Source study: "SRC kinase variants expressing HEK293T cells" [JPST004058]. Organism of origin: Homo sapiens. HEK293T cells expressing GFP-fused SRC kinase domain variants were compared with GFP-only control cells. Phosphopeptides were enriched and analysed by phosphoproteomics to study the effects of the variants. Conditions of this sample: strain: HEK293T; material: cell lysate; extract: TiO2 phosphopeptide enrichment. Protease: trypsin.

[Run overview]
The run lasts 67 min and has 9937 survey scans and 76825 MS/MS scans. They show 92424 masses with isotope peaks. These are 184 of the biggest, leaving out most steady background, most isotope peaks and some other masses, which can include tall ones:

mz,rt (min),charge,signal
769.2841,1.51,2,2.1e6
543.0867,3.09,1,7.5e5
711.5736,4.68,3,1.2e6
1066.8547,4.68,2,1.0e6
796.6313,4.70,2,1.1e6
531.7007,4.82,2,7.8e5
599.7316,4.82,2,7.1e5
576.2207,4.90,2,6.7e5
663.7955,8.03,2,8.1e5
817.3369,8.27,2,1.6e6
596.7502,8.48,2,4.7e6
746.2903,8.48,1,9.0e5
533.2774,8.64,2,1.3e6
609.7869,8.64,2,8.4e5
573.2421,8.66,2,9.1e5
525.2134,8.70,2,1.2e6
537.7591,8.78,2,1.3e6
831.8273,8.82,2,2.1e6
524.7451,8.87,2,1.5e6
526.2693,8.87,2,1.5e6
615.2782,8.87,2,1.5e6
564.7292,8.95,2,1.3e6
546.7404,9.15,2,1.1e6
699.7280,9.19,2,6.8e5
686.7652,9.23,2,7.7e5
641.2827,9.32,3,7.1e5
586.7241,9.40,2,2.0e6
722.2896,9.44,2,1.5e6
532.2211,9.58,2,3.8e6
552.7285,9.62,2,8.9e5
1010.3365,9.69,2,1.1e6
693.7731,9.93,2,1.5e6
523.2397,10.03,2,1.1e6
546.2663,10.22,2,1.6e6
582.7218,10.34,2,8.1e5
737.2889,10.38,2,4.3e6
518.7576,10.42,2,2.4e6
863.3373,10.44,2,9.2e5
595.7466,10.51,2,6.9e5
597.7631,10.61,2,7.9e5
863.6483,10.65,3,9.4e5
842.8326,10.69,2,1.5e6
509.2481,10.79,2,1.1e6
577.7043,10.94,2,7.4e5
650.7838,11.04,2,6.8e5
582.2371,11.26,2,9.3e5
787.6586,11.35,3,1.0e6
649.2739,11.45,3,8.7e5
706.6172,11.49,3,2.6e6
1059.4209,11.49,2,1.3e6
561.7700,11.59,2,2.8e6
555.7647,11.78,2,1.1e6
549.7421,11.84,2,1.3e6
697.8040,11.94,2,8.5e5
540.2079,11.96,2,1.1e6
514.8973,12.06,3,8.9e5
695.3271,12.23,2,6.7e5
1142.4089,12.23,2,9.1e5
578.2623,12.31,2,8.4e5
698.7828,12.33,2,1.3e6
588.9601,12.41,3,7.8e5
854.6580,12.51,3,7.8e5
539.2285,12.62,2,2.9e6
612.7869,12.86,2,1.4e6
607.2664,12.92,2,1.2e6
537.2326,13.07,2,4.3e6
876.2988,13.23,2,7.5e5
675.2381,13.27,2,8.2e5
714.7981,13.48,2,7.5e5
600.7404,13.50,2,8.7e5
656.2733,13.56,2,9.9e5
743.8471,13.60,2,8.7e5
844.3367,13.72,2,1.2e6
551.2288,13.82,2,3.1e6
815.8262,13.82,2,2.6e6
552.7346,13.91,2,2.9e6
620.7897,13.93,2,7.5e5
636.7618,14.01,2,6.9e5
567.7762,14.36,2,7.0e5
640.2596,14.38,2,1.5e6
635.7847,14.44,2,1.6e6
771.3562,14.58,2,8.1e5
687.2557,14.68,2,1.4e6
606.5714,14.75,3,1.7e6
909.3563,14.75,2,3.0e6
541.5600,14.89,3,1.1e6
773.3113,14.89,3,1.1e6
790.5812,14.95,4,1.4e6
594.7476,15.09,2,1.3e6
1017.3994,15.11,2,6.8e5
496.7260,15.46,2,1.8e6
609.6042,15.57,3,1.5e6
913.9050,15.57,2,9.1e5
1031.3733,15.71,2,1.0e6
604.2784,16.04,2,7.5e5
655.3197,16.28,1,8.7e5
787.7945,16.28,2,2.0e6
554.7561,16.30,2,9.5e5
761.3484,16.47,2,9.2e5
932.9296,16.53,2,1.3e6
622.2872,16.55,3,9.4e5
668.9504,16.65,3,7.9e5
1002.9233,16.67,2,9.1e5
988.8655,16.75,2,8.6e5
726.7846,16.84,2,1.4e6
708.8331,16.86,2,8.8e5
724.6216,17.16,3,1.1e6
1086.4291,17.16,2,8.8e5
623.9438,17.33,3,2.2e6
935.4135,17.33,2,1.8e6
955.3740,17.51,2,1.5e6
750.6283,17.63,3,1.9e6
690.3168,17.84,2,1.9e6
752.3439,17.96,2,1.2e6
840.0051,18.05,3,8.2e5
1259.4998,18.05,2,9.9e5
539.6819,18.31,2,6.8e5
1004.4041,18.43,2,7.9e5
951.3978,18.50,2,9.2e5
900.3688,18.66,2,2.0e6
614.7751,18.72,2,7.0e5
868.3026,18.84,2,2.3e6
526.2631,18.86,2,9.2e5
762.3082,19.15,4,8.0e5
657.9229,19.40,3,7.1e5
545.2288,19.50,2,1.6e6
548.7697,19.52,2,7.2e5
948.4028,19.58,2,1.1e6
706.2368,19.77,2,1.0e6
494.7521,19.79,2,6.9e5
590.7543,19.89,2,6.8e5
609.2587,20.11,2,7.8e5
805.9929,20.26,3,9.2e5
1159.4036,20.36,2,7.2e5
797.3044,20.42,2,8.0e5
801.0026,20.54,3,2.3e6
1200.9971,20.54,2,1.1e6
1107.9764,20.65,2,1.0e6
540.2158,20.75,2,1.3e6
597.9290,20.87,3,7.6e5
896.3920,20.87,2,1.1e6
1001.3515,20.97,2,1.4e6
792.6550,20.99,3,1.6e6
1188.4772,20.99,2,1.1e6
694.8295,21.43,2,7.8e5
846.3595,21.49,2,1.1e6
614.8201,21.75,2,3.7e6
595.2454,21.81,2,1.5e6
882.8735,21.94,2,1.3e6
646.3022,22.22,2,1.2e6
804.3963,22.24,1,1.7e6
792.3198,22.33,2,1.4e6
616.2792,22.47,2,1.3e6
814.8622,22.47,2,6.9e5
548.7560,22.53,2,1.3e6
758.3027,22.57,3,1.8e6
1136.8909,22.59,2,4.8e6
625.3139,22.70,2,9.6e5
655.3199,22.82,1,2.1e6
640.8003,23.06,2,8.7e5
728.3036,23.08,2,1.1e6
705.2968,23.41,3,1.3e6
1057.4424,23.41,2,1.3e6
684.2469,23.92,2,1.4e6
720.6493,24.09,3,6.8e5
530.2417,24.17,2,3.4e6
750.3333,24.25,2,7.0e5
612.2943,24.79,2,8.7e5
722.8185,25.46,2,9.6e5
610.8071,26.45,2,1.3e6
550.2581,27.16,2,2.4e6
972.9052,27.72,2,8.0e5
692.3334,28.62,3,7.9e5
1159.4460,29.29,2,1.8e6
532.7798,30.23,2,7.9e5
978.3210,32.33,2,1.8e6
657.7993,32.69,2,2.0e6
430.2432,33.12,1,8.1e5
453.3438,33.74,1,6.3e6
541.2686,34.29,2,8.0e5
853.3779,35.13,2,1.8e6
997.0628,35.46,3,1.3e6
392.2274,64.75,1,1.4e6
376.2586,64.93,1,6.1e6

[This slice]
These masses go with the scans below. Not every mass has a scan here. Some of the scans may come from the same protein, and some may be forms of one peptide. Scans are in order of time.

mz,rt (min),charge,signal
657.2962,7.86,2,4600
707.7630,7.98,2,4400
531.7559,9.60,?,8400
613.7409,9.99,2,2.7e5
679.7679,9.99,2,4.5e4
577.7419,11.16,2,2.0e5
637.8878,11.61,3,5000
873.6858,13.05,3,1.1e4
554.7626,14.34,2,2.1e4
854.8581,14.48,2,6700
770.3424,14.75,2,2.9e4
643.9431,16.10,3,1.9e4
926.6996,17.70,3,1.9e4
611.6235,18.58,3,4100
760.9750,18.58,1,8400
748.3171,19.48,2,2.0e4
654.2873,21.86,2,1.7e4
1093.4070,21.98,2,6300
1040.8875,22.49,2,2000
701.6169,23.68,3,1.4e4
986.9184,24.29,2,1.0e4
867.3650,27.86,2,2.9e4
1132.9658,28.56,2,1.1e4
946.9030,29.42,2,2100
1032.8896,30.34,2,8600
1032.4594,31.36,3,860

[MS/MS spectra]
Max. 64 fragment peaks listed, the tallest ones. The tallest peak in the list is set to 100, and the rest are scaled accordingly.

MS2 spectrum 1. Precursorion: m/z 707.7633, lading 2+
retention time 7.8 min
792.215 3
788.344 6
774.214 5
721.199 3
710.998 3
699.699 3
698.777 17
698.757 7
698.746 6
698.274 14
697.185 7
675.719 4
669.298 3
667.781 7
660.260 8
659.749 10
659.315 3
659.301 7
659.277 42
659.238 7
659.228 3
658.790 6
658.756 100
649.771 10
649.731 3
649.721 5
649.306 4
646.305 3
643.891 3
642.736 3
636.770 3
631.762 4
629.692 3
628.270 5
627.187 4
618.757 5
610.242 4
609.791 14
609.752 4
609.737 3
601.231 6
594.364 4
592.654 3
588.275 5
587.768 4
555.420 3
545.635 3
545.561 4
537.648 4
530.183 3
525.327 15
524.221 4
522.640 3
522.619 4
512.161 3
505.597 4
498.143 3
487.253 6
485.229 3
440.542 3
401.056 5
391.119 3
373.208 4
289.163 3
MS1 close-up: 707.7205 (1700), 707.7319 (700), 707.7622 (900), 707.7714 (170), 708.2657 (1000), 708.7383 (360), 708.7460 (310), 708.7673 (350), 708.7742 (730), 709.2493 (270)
Putative IDs: {"HDSS[Phospho]DTS[Phospho]PPRR": 0.25, "HDS[Phospho]SDTS[Phospho]PPRR": 0.25}
Too few site-determining ions to place the modification firmly.
Fragment annotation (first sequence): 525.327 y4 | 698.757 parent-H2O++ | 792.215 b7-H3PO4

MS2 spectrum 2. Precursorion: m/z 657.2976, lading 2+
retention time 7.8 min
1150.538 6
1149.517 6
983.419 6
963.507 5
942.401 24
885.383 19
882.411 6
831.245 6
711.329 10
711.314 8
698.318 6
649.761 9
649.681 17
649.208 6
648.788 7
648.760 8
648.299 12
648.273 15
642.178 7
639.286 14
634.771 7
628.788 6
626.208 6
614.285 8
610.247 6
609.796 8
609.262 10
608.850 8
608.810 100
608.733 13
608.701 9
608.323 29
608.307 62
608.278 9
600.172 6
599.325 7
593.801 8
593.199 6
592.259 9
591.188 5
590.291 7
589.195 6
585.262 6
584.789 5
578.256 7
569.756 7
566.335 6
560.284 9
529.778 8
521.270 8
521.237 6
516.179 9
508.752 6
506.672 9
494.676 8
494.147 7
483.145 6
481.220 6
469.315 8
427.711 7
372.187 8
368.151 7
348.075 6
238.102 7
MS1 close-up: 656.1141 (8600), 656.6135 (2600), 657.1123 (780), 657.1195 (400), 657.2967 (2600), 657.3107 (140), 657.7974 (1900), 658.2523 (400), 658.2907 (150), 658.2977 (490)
Putative IDs: {"GTNVGSSGRS[Phospho]PSK": 0.70, "GTNVGSSGRSPS[Phospho]K": 0.25}
Too few site-determining ions to place the modification firmly.
Fragment annotation (first sequence): 372.187 b4 | 521.237 y10++ | 569.756 y11-NH3++ | 578.256 y11++ | 585.262 b7-H2O | 608.307 parent-H3PO4++ | 628.788 y12++ | 648.299 parent-H2O++ | 648.788 parent-NH3++ | 711.314 y6 | 885.383 y8 | 942.401 y9

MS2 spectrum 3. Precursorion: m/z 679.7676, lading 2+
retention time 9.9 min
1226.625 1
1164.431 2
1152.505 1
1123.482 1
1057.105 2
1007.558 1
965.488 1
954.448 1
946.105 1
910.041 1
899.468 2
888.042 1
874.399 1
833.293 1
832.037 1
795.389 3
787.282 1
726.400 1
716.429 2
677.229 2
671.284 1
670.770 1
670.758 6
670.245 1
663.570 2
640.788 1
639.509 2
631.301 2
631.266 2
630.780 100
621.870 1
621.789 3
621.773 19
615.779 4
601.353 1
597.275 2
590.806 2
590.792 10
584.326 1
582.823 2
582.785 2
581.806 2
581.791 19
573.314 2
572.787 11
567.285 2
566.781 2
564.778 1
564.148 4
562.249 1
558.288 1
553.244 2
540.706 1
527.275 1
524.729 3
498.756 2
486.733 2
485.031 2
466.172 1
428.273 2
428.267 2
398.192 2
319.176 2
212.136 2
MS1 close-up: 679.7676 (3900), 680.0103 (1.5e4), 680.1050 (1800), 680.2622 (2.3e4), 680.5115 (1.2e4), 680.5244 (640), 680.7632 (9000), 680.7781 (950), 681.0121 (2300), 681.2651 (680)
Putative IDs: {"HGS[Phospho]SDISS[Phospho]PRR": 0.75, "HGS[Phospho]SDIS[Phospho]SPRR": 0.15, "HGSS[Phospho]DISS[Phospho]PRR": 0.10}
Too few site-determining ions to place the modification firmly.
Fragment annotation (first sequence): 398.192 y6++ | 428.273 y3 | 466.172 b5-H3PO4 | 562.249 y10-H3PO4++ | 564.148 b5 | 584.326 y5-H3PO4 | 630.780 parent-H3PO4++ | 670.758 parent-H2O++ | 677.229 b6 | 795.389 y6 | 833.293 b8-H3PO4 | 899.468 y8-H3PO4 | 1123.482 y10-H3PO4 | 1164.431 y9

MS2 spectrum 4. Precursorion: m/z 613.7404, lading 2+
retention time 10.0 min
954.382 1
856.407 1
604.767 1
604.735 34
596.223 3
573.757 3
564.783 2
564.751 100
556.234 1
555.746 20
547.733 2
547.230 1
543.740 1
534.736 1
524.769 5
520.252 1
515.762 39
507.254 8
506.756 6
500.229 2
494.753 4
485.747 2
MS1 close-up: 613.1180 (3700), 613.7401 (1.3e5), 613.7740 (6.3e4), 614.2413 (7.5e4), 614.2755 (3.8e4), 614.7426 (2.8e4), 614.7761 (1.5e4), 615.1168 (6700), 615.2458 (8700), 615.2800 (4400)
Putative IDs: {"ERS[Phospho]RS[Phospho]FER": 0.90}
Fragment annotation: 500.229 y7-H3PO4++ | 520.252 y4-H3PO4 | 564.751 parent-H3PO4++ | 604.735 parent-H2O++ | 954.382 b7-H3PO4

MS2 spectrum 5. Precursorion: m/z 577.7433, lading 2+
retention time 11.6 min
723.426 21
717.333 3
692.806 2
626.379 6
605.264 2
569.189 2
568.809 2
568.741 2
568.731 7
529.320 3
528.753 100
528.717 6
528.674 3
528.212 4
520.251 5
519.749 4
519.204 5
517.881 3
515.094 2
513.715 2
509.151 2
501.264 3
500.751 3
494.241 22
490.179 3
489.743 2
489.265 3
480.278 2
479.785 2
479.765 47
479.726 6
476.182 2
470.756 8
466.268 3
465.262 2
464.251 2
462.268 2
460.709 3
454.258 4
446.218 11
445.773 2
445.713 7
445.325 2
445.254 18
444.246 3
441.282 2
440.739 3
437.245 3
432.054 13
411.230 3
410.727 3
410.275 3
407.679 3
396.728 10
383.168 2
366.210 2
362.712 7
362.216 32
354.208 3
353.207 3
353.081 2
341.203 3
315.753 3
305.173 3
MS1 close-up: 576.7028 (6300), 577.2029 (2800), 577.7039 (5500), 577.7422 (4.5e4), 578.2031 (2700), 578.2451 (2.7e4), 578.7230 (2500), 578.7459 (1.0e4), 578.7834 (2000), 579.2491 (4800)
Putative IDs: {"S[Phospho]PS[Phospho]PPPTRR": 0.99}
Fragment annotation: 305.173 y5-NH3++ | 353.207 y6-H2O++ | 362.216 y6++ | 396.728 y7-H3PO4++ | 432.054 b3 | 445.254 y8-H3PO4++ | 445.713 y7++ | 494.241 y8++ | 528.753 parent-H3PO4++ | 529.320 y4 | 568.731 parent-H2O++ | 626.379 y5 | 723.426 y6

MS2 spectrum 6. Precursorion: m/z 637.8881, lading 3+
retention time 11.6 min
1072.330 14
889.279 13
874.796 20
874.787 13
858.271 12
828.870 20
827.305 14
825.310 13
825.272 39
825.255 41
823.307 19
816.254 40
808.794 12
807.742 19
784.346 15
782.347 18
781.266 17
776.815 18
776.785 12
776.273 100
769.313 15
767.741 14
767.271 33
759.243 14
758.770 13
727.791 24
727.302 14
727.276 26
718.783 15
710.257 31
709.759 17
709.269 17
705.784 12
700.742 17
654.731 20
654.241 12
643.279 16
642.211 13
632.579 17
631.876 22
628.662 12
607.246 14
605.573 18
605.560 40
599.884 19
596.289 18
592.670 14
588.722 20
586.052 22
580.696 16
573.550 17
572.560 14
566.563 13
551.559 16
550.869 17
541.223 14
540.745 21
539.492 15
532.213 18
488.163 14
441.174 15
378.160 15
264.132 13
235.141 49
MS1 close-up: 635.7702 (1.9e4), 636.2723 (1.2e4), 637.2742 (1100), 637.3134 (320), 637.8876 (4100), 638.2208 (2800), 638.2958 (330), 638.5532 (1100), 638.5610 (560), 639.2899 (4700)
Putative IDs: {"YVDEENS[Phospho]DGETS[Phospho]NHR": 0.80, "YVDEENS[Phospho]DGET[Phospho]SNHR": 0.15}
Too few site-determining ions to place the modification firmly.
Fragment annotation (first sequence): 235.141 a2 | 378.160 b3 | 488.163 internal DEEN | 596.289 y5-H3PO4 | 631.876 parent-H2O+++ | 767.741 y12++ | 776.273 y13-H3PO4++ | 782.347 y7-H3PO4 | 816.254 y13-H2O++ | 823.307 y6 | 825.255 y13++ | 874.796 y14++

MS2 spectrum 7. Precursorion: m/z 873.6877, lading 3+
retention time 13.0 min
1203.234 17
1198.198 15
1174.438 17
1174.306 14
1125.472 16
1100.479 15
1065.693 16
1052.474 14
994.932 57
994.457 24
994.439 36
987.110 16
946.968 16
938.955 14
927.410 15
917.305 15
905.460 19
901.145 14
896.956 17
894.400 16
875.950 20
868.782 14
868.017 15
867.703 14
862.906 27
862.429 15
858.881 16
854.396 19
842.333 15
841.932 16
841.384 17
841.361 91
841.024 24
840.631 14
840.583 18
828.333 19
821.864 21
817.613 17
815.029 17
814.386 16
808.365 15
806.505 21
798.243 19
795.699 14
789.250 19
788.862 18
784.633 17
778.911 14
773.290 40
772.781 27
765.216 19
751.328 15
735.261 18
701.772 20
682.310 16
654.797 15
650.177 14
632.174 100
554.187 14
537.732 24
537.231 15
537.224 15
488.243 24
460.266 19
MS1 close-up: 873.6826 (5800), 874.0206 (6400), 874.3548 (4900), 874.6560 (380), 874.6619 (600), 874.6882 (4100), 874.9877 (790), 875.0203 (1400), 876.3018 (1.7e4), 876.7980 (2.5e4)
Putative IDs: {"HDS[Phospho]PDPS[Phospho]PPRRPQHNSSGAS[Phospho]PR": 0.25, "HDS[Phospho]PDPS[Phospho]PPRRPQHNSS[Phospho]GASPR": 0.05, "HDS[Phospho]PDPS[Phospho]PPRRPQHNS[Phospho]SGASPR": 0.05, "HDS[Phospho]PDPSPPRRPQHNS[Phospho]SGAS[Phospho]PR": 0.05}
Too few site-determining ions to place the modification firmly.
Fragment annotation (first sequence): 632.174 b5 | 701.772 b11++ | 798.243 b7-H3PO4 | 841.024 parent-H3PO4+++ | 994.439 y17++ | 994.932 y17++ iso1 | 1100.479 y19++ | 1174.438 b20++

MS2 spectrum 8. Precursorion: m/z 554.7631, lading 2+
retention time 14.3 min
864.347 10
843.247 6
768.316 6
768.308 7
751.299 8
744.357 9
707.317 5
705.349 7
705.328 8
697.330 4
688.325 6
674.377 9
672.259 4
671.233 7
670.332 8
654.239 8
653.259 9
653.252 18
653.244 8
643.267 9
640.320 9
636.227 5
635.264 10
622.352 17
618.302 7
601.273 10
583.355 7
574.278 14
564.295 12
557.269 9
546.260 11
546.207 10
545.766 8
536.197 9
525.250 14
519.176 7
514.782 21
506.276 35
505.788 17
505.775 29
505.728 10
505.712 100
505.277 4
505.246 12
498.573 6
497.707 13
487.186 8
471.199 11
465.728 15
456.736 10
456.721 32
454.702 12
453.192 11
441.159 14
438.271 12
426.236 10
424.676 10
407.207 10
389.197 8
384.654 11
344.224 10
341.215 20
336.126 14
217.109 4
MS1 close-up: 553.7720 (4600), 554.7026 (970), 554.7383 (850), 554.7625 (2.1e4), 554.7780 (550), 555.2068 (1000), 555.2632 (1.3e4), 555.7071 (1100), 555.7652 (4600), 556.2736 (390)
Putative IDs: {"RYS[Phospho]PSPPPK": 0.80}
Fragment annotation: 336.126 b5++ | 341.215 y3 | 384.654 b6++ | 389.197 b3-H3PO4 | 424.676 b7-NH3++ | 438.271 y4 | 505.775 parent-H3PO4++ | 506.276 parent-H3PO4++ iso1 | 545.766 parent-H2O++ | 546.260 parent-NH3++ | 622.352 y6 | 653.244 b5-H2O | 654.239 b5-NH3 | 670.332 b6-H3PO4 | 768.308 b6

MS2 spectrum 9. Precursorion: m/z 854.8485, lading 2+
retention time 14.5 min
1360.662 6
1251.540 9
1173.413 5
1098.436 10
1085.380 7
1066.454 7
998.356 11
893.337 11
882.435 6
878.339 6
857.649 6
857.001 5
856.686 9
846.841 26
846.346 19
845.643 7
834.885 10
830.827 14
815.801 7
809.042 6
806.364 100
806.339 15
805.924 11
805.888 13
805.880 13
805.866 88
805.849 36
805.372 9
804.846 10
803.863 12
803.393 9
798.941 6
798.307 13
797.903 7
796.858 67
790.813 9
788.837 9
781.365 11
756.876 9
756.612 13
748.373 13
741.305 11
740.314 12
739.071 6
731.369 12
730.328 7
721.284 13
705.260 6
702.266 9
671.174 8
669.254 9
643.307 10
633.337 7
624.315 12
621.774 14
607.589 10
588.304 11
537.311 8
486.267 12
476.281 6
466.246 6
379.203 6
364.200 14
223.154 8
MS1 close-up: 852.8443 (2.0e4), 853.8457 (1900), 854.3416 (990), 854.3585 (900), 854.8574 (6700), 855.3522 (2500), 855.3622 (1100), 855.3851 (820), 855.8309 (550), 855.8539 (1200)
Putative IDs: {"LHQSASSS[Phospho]TSS[Phospho]LSTR": 0.25, "LHQSASSS[Phospho]TS[Phospho]SLSTR": 0.20, "LHQSASSSTS[Phospho]S[Phospho]LSTR": 0.15, "LHQSASSS[Phospho]T[Phospho]SSLSTR": 0.05}
Too few site-determining ions to place the modification firmly.
Fragment annotation (first sequence): 223.154 a2 | 379.203 b3 | 466.246 b4 | 476.281 y4 | 624.315 b6 | 730.328 y6 | 798.307 y14++ | 805.866 parent-H3PO4++ | 846.346 parent-NH3++ | 846.841 parent-NH3++ iso1 | 878.339 b8 | 998.356 y8 | 1085.380 y9

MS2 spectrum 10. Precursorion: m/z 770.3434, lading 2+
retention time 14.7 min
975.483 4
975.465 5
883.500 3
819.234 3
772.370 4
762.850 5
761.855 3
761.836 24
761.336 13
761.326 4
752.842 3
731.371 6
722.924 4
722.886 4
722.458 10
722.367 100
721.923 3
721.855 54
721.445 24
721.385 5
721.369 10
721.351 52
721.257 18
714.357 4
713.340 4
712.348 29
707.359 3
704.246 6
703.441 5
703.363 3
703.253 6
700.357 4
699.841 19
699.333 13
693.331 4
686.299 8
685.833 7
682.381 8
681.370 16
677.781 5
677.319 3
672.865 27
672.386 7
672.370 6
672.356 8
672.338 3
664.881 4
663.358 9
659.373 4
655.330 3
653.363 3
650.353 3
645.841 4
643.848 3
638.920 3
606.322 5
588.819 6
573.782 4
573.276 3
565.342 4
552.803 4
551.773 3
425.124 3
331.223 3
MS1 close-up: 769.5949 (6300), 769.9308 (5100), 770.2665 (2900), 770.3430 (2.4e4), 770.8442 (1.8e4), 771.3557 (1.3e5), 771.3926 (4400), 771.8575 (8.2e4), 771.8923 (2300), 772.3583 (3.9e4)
Putative IDs: {"APQTS[Phospho]SS[Phospho]PPPVRR": 0.45, "APQT[Phospho]SSS[Phospho]PPPVRR": 0.35, "APQTS[Phospho]S[Phospho]SPPPVRR": 0.05, "APQTSS[Phospho]S[Phospho]PPPVRR": 0.05}
Too few site-determining ions to place the modification firmly.
Fragment annotation (first sequence): 331.223 y2 | 573.276 y10-H3PO4++ | 573.782 y10-H3PO4++ iso1 | 677.781 y11-NH3++ | 685.833 y12-H3PO4++ | 686.299 y11++ | 721.257 b7-H3PO4 | 721.351 parent-H3PO4++ | 721.445 y6 | 761.336 parent-H2O++ | 761.836 parent-NH3++ | 819.234 b7 | 975.483 y8

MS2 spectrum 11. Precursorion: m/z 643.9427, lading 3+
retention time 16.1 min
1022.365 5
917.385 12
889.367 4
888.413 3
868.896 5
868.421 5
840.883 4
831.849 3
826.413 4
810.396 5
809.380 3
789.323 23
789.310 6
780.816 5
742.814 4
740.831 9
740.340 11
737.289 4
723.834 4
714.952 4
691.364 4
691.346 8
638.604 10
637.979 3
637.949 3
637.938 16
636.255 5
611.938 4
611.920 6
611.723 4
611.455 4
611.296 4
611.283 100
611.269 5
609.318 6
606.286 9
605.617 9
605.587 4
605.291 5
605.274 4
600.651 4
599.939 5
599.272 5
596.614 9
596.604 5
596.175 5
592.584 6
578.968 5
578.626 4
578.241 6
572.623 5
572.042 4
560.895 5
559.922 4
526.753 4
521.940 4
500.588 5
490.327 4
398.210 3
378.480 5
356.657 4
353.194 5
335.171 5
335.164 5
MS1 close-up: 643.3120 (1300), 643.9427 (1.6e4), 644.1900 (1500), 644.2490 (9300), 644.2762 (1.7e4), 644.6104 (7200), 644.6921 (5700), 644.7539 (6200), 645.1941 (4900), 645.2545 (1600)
Putative IDs: {"PGPTPSGTNVGSSGRS[Phospho]PS[Phospho]K": 0.25, "PGPTPSGTNVGSS[Phospho]GRS[Phospho]PSK": 0.15, "PGPTPSGTNVGS[Phospho]SGRS[Phospho]PSK": 0.10, "PGPTPSGTNVGSS[Phospho]GRSPS[Phospho]K": 0.05}
Too few site-determining ions to place the modification firmly.
Fragment annotation (first sequence): 335.171 b4-H2O | 592.584 y17+++ | 611.283 parent-H3PO4+++ | 637.938 parent-H2O+++ | 740.340 y15-H3PO4++ | 780.816 y15-NH3++ | 789.323 y15++ | 809.380 b9 | 1022.365 y9

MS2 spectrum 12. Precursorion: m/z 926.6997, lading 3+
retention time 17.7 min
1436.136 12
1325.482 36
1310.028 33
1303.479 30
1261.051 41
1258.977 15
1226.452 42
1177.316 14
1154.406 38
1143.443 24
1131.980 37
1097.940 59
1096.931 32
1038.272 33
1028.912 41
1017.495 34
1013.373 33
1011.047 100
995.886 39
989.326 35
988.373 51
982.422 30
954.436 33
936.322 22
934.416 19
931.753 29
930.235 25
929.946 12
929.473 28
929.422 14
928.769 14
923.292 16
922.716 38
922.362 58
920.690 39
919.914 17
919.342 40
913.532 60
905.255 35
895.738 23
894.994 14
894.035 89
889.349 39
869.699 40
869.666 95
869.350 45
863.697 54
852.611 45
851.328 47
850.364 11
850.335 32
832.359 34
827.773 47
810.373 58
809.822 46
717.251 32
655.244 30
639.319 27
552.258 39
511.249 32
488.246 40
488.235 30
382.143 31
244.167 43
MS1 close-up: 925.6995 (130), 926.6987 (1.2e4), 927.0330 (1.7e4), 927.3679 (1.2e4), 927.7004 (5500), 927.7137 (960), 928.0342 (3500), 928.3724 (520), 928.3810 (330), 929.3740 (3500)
Putative IDs: {"ATGPPSQNSNIGTGRGS[Phospho]EGDC[Carbamidomethyl]S[Phospho]PEDK": 0.60, "ATGPPSQNSNIGT[Phospho]GRGSEGDC[Carbamidomethyl]S[Phospho]PEDK": 0.25, "ATGPPSQNS[Phospho]NIGTGRGSEGDC[Carbamidomethyl]S[Phospho]PEDK": 0.05}
Too few site-determining ions to place the modification firmly.
Fragment annotation (first sequence): 488.235 y4 | 511.249 b6 | 639.319 b7 | 655.244 y5 | 827.773 y14++ | 850.335 y23+++ | 889.349 y8-H3PO4 | 894.035 parent-H3PO4+++ | 920.690 parent-H2O+++ | 954.436 b10 | 982.422 b20++ | 1013.373 y18++ | 1096.931 b22-H3PO4++ | 1226.452 y22++ | 1258.977 b24++ | 1303.479 y24++

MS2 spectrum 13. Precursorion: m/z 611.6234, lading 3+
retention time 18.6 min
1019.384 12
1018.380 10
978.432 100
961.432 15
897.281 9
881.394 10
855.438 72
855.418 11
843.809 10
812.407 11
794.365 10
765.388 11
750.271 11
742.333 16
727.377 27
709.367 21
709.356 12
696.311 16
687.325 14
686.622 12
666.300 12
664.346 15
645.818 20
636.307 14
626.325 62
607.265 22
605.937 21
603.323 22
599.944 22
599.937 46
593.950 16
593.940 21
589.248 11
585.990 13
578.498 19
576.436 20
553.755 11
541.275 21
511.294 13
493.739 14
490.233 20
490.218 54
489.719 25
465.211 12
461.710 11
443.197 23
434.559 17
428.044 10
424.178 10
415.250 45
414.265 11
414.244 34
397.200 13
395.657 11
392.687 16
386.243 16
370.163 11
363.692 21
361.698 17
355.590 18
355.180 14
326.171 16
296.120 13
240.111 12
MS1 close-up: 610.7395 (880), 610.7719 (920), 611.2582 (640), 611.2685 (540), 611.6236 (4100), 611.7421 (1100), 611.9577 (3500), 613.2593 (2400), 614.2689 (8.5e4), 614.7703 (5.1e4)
Putative IDs: {"RGSLPDTQPSQGPS[Phospho]TPK": 0.50, "RGSLPDTQPSQGPST[Phospho]PK": 0.35}
Too few site-determining ions to place the modification firmly.
Fragment annotation (first sequence): 326.171 internal LPD | 355.180 b7-H2O++ | 414.244 b4 | 489.719 y9++ | 511.294 b5 | 553.755 y10++ | 605.937 parent-NH3+++ | 626.325 b6 | 709.367 b7-H2O | 727.377 b7 | 855.438 b8 | 881.394 y8 | 978.432 y9

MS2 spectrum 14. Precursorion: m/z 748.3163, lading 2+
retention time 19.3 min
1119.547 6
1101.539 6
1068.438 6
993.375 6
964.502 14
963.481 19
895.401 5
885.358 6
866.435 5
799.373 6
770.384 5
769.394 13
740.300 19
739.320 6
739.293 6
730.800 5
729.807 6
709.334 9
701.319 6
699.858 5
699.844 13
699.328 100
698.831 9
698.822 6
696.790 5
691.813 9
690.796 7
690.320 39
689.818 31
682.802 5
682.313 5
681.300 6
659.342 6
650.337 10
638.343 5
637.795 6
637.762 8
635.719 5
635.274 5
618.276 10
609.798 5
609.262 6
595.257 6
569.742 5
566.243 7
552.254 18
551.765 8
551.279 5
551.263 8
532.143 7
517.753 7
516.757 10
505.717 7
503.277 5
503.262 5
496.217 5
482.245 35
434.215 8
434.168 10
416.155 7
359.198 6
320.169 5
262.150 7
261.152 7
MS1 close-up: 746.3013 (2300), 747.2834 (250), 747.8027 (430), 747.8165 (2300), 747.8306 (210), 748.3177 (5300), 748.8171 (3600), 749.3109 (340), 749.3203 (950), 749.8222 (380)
Putative IDs: {"RYYS[Phospho]IDDNQNK": 0.98}
Fragment annotation: 261.152 y2 | 320.169 b2 | 503.262 y4 | 552.254 b4-H3PO4 | 618.276 y5 | 699.328 parent-H3PO4++ | 739.320 parent-H2O++ | 895.401 b7-H3PO4 | 993.375 b7

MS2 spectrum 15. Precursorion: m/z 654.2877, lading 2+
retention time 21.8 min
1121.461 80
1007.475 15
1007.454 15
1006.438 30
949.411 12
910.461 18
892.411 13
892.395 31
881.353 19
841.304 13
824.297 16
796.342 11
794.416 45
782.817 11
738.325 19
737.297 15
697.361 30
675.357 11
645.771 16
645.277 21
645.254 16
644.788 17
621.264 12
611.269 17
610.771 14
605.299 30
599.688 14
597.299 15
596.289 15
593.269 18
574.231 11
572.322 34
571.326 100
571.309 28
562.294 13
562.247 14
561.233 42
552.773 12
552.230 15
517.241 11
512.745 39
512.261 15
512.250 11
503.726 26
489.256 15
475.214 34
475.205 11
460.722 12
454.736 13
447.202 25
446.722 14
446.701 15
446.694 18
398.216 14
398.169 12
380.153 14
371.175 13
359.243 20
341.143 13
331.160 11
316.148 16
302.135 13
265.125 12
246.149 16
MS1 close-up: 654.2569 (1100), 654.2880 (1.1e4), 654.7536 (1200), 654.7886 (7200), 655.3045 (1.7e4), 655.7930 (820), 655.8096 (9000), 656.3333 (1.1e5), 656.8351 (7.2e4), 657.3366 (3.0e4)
Putative IDs: {"ELLQS[Phospho]SGDNHK": 0.65, "ELLQSS[Phospho]GDNHK": 0.20}
Too few site-determining ions to place the modification firmly.
Fragment annotation (first sequence): 398.216 y3 | 605.299 parent-H3PO4++ | 645.277 parent-H2O++ | 645.771 parent-NH3++ | 697.361 b7-H3PO4 | 824.297 y7

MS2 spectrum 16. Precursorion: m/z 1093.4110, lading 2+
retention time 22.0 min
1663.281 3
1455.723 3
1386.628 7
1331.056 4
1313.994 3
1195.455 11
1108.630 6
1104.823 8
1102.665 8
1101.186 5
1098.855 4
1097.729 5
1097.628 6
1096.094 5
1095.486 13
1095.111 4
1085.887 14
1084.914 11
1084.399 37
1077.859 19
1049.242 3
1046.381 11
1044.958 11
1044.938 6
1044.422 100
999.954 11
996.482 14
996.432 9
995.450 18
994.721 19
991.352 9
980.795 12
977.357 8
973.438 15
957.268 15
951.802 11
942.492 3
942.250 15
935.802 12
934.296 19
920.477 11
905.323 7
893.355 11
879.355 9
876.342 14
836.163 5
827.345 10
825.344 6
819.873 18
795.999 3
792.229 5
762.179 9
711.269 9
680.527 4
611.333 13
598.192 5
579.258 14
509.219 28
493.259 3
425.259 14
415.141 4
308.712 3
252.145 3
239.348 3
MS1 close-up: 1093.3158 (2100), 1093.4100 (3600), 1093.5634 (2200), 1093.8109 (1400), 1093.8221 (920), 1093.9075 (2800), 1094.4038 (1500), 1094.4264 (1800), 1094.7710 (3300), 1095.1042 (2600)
Putative IDs: {"HQQDSDLS[Phospho]AAC[Carbamidomethyl]S[Phospho]DADLHR": 0.80, "HQQDS[Phospho]DLSAAC[Carbamidomethyl]S[Phospho]DADLHR": 0.10}
Too few site-determining ions to place the modification firmly.
Fragment annotation (first sequence): 425.259 y3 | 509.219 b4 | 611.333 y5 | 711.269 b6 | 876.342 y7-NH3 | 893.355 y7 | 991.352 b8 | 1044.422 parent-H3PO4++ | 1084.399 parent-H2O++ | 1195.455 y10

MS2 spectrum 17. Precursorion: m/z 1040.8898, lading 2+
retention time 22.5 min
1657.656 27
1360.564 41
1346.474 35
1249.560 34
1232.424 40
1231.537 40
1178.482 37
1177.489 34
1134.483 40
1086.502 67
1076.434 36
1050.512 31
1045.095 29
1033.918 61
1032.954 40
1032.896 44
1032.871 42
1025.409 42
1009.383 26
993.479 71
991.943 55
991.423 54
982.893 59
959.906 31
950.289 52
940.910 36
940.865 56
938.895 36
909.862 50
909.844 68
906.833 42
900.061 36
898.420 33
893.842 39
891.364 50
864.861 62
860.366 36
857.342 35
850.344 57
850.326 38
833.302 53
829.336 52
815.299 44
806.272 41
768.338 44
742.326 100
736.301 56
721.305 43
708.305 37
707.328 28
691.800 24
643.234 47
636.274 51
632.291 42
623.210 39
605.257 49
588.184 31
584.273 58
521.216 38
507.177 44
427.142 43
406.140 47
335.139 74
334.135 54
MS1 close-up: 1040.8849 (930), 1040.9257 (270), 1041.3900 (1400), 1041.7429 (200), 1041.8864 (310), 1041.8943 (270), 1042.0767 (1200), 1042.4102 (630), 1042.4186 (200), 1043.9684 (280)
Putative IDs: {"M[Oxidation]SMQELNPETS[Phospho]TDC[Carbamidomethyl]DAR": 0.35, "MSM[Oxidation]QELNPETS[Phospho]TDC[Carbamidomethyl]DAR": 0.35, "M[Oxidation]SMQELNPETST[Phospho]DC[Carbamidomethyl]DAR": 0.15}
Too few site-determining ions to place the modification firmly.
Fragment annotation (first sequence): 521.216 y4 | 623.210 b5 | 708.305 a6 | 736.301 b6 | 833.302 b7-NH3 | 850.344 b7 | 1076.434 b9 | 1177.489 b10 | 1360.564 y12-H3PO4

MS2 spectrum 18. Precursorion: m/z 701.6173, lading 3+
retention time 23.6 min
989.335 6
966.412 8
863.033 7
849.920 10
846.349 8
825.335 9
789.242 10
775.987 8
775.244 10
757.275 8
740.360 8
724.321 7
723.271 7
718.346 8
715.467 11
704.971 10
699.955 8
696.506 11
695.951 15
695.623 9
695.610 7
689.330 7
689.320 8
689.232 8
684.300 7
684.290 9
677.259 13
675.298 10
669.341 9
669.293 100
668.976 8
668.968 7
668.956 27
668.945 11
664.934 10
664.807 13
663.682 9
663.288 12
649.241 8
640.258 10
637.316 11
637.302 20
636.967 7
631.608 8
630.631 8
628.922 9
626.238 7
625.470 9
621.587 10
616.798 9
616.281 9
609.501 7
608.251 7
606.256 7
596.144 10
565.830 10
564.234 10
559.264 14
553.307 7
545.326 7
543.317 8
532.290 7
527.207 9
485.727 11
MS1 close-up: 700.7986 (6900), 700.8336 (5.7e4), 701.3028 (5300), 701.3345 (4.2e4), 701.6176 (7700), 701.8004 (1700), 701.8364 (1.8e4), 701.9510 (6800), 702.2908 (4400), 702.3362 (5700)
Putative IDs: {"[Acetyl]-AAGGDHGS[Phospho]PDSY[Phospho]RSPLASR": 0.30, "[Acetyl]-AAGGDHGS[Phospho]PDSYRS[Phospho]PLASR": 0.25}
Too few site-determining ions to place the modification firmly.
Fragment annotation (first sequence): 608.251 b7 | 616.281 y10++ | 640.258 y17+++ | 664.807 y11++ | 668.956 parent-H3PO4+++ | 695.610 parent-H2O+++ | 695.951 parent-NH3+++ | 775.244 b8

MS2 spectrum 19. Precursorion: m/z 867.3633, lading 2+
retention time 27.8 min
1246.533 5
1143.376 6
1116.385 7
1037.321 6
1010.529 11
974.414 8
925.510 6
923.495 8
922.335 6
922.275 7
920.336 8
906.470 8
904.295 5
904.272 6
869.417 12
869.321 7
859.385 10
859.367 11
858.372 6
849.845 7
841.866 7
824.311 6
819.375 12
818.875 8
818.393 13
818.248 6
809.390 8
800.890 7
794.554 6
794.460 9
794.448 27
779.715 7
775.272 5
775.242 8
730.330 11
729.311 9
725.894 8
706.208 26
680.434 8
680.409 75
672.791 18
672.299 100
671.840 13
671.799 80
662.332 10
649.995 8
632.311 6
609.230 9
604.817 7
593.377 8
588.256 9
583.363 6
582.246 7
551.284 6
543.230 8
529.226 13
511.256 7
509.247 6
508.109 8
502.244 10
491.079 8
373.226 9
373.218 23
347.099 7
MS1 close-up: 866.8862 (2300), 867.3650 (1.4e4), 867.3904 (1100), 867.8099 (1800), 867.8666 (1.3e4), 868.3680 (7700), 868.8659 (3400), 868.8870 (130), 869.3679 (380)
Putative IDs: {"FEDPRDAEDAIY[Phospho]GR": 0.90}
Fragment annotation: 588.256 y4 | 671.799 y11++ | 672.299 y11++ iso1 | 729.311 y12++ | 858.372 parent-H2O++ | 974.414 y8

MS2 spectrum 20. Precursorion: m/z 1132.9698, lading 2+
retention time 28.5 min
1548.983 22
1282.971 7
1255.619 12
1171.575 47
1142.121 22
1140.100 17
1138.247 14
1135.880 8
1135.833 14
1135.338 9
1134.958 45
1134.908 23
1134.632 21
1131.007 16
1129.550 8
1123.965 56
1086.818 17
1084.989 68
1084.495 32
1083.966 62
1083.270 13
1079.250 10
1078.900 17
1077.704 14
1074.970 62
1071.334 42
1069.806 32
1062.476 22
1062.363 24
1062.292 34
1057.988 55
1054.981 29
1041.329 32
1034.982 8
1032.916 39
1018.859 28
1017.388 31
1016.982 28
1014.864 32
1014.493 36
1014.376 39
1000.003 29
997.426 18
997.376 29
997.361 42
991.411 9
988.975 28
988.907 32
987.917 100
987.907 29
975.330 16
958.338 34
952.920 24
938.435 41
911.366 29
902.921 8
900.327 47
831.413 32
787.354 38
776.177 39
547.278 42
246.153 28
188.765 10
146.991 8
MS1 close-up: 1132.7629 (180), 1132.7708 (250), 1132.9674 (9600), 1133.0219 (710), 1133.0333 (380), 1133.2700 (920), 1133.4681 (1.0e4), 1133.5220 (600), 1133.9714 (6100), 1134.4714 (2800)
Putative IDs: {"SLGGES[Phospho]SGGTT[Phospho]PVGSFHTEAAR": 0.20, "SLGGES[Phospho]S[Phospho]GGTTPVGSFHTEAAR": 0.15, "SLGGESSGGT[Phospho]T[Phospho]PVGSFHTEAAR": 0.10, "SLGGESS[Phospho]GGTT[Phospho]PVGSFHTEAAR": 0.10}
Too few site-determining ions to place the modification firmly.
Fragment annotation (first sequence): 246.153 y2 | 547.278 y5 | 831.413 y7 | 911.366 y17++ | 1032.916 y20++ | 1083.966 parent-H3PO4++ | 1123.965 parent-H2O++ | 1171.575 y11

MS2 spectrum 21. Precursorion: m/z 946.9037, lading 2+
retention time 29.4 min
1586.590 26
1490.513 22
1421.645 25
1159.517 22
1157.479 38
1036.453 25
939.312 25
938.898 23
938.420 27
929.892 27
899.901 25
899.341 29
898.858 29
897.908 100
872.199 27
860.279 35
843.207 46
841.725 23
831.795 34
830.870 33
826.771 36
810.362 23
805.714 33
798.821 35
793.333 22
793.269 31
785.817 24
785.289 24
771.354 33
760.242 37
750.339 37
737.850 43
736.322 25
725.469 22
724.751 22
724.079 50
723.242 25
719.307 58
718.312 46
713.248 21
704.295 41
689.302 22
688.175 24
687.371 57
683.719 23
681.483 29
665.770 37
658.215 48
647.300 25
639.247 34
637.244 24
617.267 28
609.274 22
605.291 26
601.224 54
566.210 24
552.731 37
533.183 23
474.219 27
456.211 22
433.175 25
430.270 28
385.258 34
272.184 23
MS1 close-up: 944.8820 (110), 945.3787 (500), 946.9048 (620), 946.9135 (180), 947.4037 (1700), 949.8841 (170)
Putative IDs: {"SFSEDAVTDS[Phospho]SGSGTLPR": 0.55, "SFSEDAVTDSS[Phospho]GSGTLPR": 0.25, "SFSEDAVT[Phospho]DSSGSGTLPR": 0.10}
Too few site-determining ions to place the modification firmly.
Fragment annotation (first sequence): 385.258 y3 | 433.175 b4-H2O | 566.210 b5 | 637.244 b6 | 687.371 y7 | 718.312 b7-H2O | 736.322 b7 | 897.908 parent-H3PO4++ | 1157.479 y11 | 1490.513 b15-H2O

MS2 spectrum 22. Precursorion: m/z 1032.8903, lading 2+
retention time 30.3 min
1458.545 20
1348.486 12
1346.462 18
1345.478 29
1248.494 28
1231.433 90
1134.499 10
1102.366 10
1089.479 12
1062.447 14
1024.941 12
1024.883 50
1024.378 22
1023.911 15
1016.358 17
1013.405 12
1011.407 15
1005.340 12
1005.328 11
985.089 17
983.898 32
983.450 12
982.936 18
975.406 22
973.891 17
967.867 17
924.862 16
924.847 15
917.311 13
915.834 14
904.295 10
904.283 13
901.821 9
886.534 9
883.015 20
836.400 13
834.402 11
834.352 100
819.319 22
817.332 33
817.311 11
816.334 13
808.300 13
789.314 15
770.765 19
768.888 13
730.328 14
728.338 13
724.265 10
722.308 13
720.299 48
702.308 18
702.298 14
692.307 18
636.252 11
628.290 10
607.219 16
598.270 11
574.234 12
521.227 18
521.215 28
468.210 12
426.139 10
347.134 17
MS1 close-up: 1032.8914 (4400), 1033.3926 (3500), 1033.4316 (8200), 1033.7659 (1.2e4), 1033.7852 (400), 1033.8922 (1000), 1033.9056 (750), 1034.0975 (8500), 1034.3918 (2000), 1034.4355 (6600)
Putative IDs: {"MSMQELNPETS[Phospho]TDC[Carbamidomethyl]DAR": 0.60, "MSMQELNPETST[Phospho]DC[Carbamidomethyl]DAR": 0.25, "MSMQELNPET[Phospho]STDC[Carbamidomethyl]DAR": 0.05}
Too few site-determining ions to place the modification firmly.
Fragment annotation (first sequence): 521.215 y4 | 607.219 b5 | 636.252 y5 | 692.307 a6 | 702.298 b6-H2O | 720.299 b6 | 816.334 b7-H2O | 817.332 b7-NH3 | 834.352 b7 | 904.283 y7 | 983.898 parent-H3PO4++ | 1005.340 y8 | 1024.378 parent-NH3++ | 1024.883 parent-NH3++ iso1 | 1231.433 y10 | 1345.478 y11 | 1458.545 y12

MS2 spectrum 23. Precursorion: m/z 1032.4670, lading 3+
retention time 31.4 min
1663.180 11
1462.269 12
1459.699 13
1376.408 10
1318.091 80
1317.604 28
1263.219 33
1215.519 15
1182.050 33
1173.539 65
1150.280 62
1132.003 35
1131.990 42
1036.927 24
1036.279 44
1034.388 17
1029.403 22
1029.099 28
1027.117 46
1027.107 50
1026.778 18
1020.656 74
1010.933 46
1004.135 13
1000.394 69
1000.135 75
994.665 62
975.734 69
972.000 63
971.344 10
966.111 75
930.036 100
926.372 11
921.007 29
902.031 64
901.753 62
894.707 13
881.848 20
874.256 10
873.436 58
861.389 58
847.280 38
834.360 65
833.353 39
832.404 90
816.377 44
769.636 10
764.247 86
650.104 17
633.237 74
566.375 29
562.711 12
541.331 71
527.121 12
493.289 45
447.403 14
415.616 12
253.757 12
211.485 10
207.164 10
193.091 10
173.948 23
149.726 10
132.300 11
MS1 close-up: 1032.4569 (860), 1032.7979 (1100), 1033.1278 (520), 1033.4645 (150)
Putative IDs: {"AESSSGGGTVPSSAGILEQGPS[Phospho]PGDGS[Phospho]PPKPK": 0.40, "AESSSGGGTVPSS[Phospho]AGILEQGPSPGDGS[Phospho]PPKPK": 0.05, "AESSSGGGTVPS[Phospho]SAGILEQGPSPGDGS[Phospho]PPKPK": 0.05}
Too few site-determining ions to place the modification firmly.
Fragment annotation (first sequence): 566.375 y5 | 633.237 b8 | 833.353 b10 | 1026.778 parent-NH3+++ | 1027.107 parent-NH3+++ iso1 | 1027.117 parent-NH3+++ iso1 | 1132.003 y22++ | 1317.604 y27++

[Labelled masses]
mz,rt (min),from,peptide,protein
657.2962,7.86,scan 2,GTNVGSSGRS[Phospho]PSK (site uncertain),SEC61B
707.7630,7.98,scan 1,HDSS[Phospho]DTS[Phospho]PPRR (only a guess),"BUD13, if the peptide is right"
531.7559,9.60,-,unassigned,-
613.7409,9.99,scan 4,ERS[Phospho]RS[Phospho]FER,CCNL1
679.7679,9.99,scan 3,HGS[Phospho]SDISS[Phospho]PRR (site uncertain),BUD13
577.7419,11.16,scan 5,S[Phospho]PS[Phospho]PPPTRR,SRRM1
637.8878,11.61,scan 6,YVDEENS[Phospho]DGETS[Phospho]NHR (site uncertain),KRI1
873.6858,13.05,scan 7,HDS[Phospho]PDPS[Phospho]PPRRPQHNSSGAS[Phospho]PR (only a guess),"BUD13, if the peptide is right"
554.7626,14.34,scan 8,RYS[Phospho]PSPPPK (uncertain),"SRRM1, if the peptide is right"
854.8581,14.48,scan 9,LHQSASSS[Phospho]TSS[Phospho]LSTR (only a guess),"ARHGEF11, if the peptide is right"
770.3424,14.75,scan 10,APQTS[Phospho]SS[Phospho]PPPVRR (site uncertain),SRRM1
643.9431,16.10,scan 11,PGPTPSGTNVGSSGRS[Phospho]PS[Phospho]K (only a guess),"SEC61B, if the peptide is right"
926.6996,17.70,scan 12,ATGPPSQNSNIGTGRGS[Phospho]EGDC[Carbamidomethyl]S[Phospho]PEDK (site uncertain),GPATCH8
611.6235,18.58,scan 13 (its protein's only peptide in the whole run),RGSLPDTQPSQGPS[Phospho]TPK (site uncertain),KIF18B (rests on one peptide)
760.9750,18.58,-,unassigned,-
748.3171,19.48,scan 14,RYYS[Phospho]IDDNQNK,NCOA7
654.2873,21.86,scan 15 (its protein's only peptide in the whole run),ELLQS[Phospho]SGDNHK (site uncertain),PARP16 (rests on one peptide)
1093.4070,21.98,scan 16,HQQDSDLS[Phospho]AAC[Carbamidomethyl]S[Phospho]DADLHR (site uncertain),USP42
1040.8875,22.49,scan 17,M[Oxidation]SMQELNPETS[Phospho]TDC[Carbamidomethyl]DAR (site uncertain),BLM
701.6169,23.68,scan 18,[Acetyl]-AAGGDHGS[Phospho]PDSY[Phospho]RSPLASR (only a guess),"ADSL, if the peptide is right"
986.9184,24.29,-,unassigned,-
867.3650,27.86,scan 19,FEDPRDAEDAIY[Phospho]GR,SRSF9
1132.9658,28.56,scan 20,SLGGES[Phospho]SGGTT[Phospho]PVGSFHTEAAR (only a guess),"ARHGEF11, if the peptide is right"
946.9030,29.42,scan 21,SFSEDAVTDS[Phospho]SGSGTLPR (site uncertain),INF2
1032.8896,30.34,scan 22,MSMQELNPETS[Phospho]TDC[Carbamidomethyl]DAR (site uncertain),BLM
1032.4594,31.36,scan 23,AESSSGGGTVPSSAGILEQGPS[Phospho]PGDGS[Phospho]PPKPK (only a guess),"ARHGAP17, if the peptide is right"

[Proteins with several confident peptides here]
- Scans 5 and 10: 2 peptides of Serine/arginine repetitive matrix protein 1 (SRRM1, Q8IYB3). These scans cover residues 549-557 and 690-702 of its 904 residues. Scan 8 may belong here too.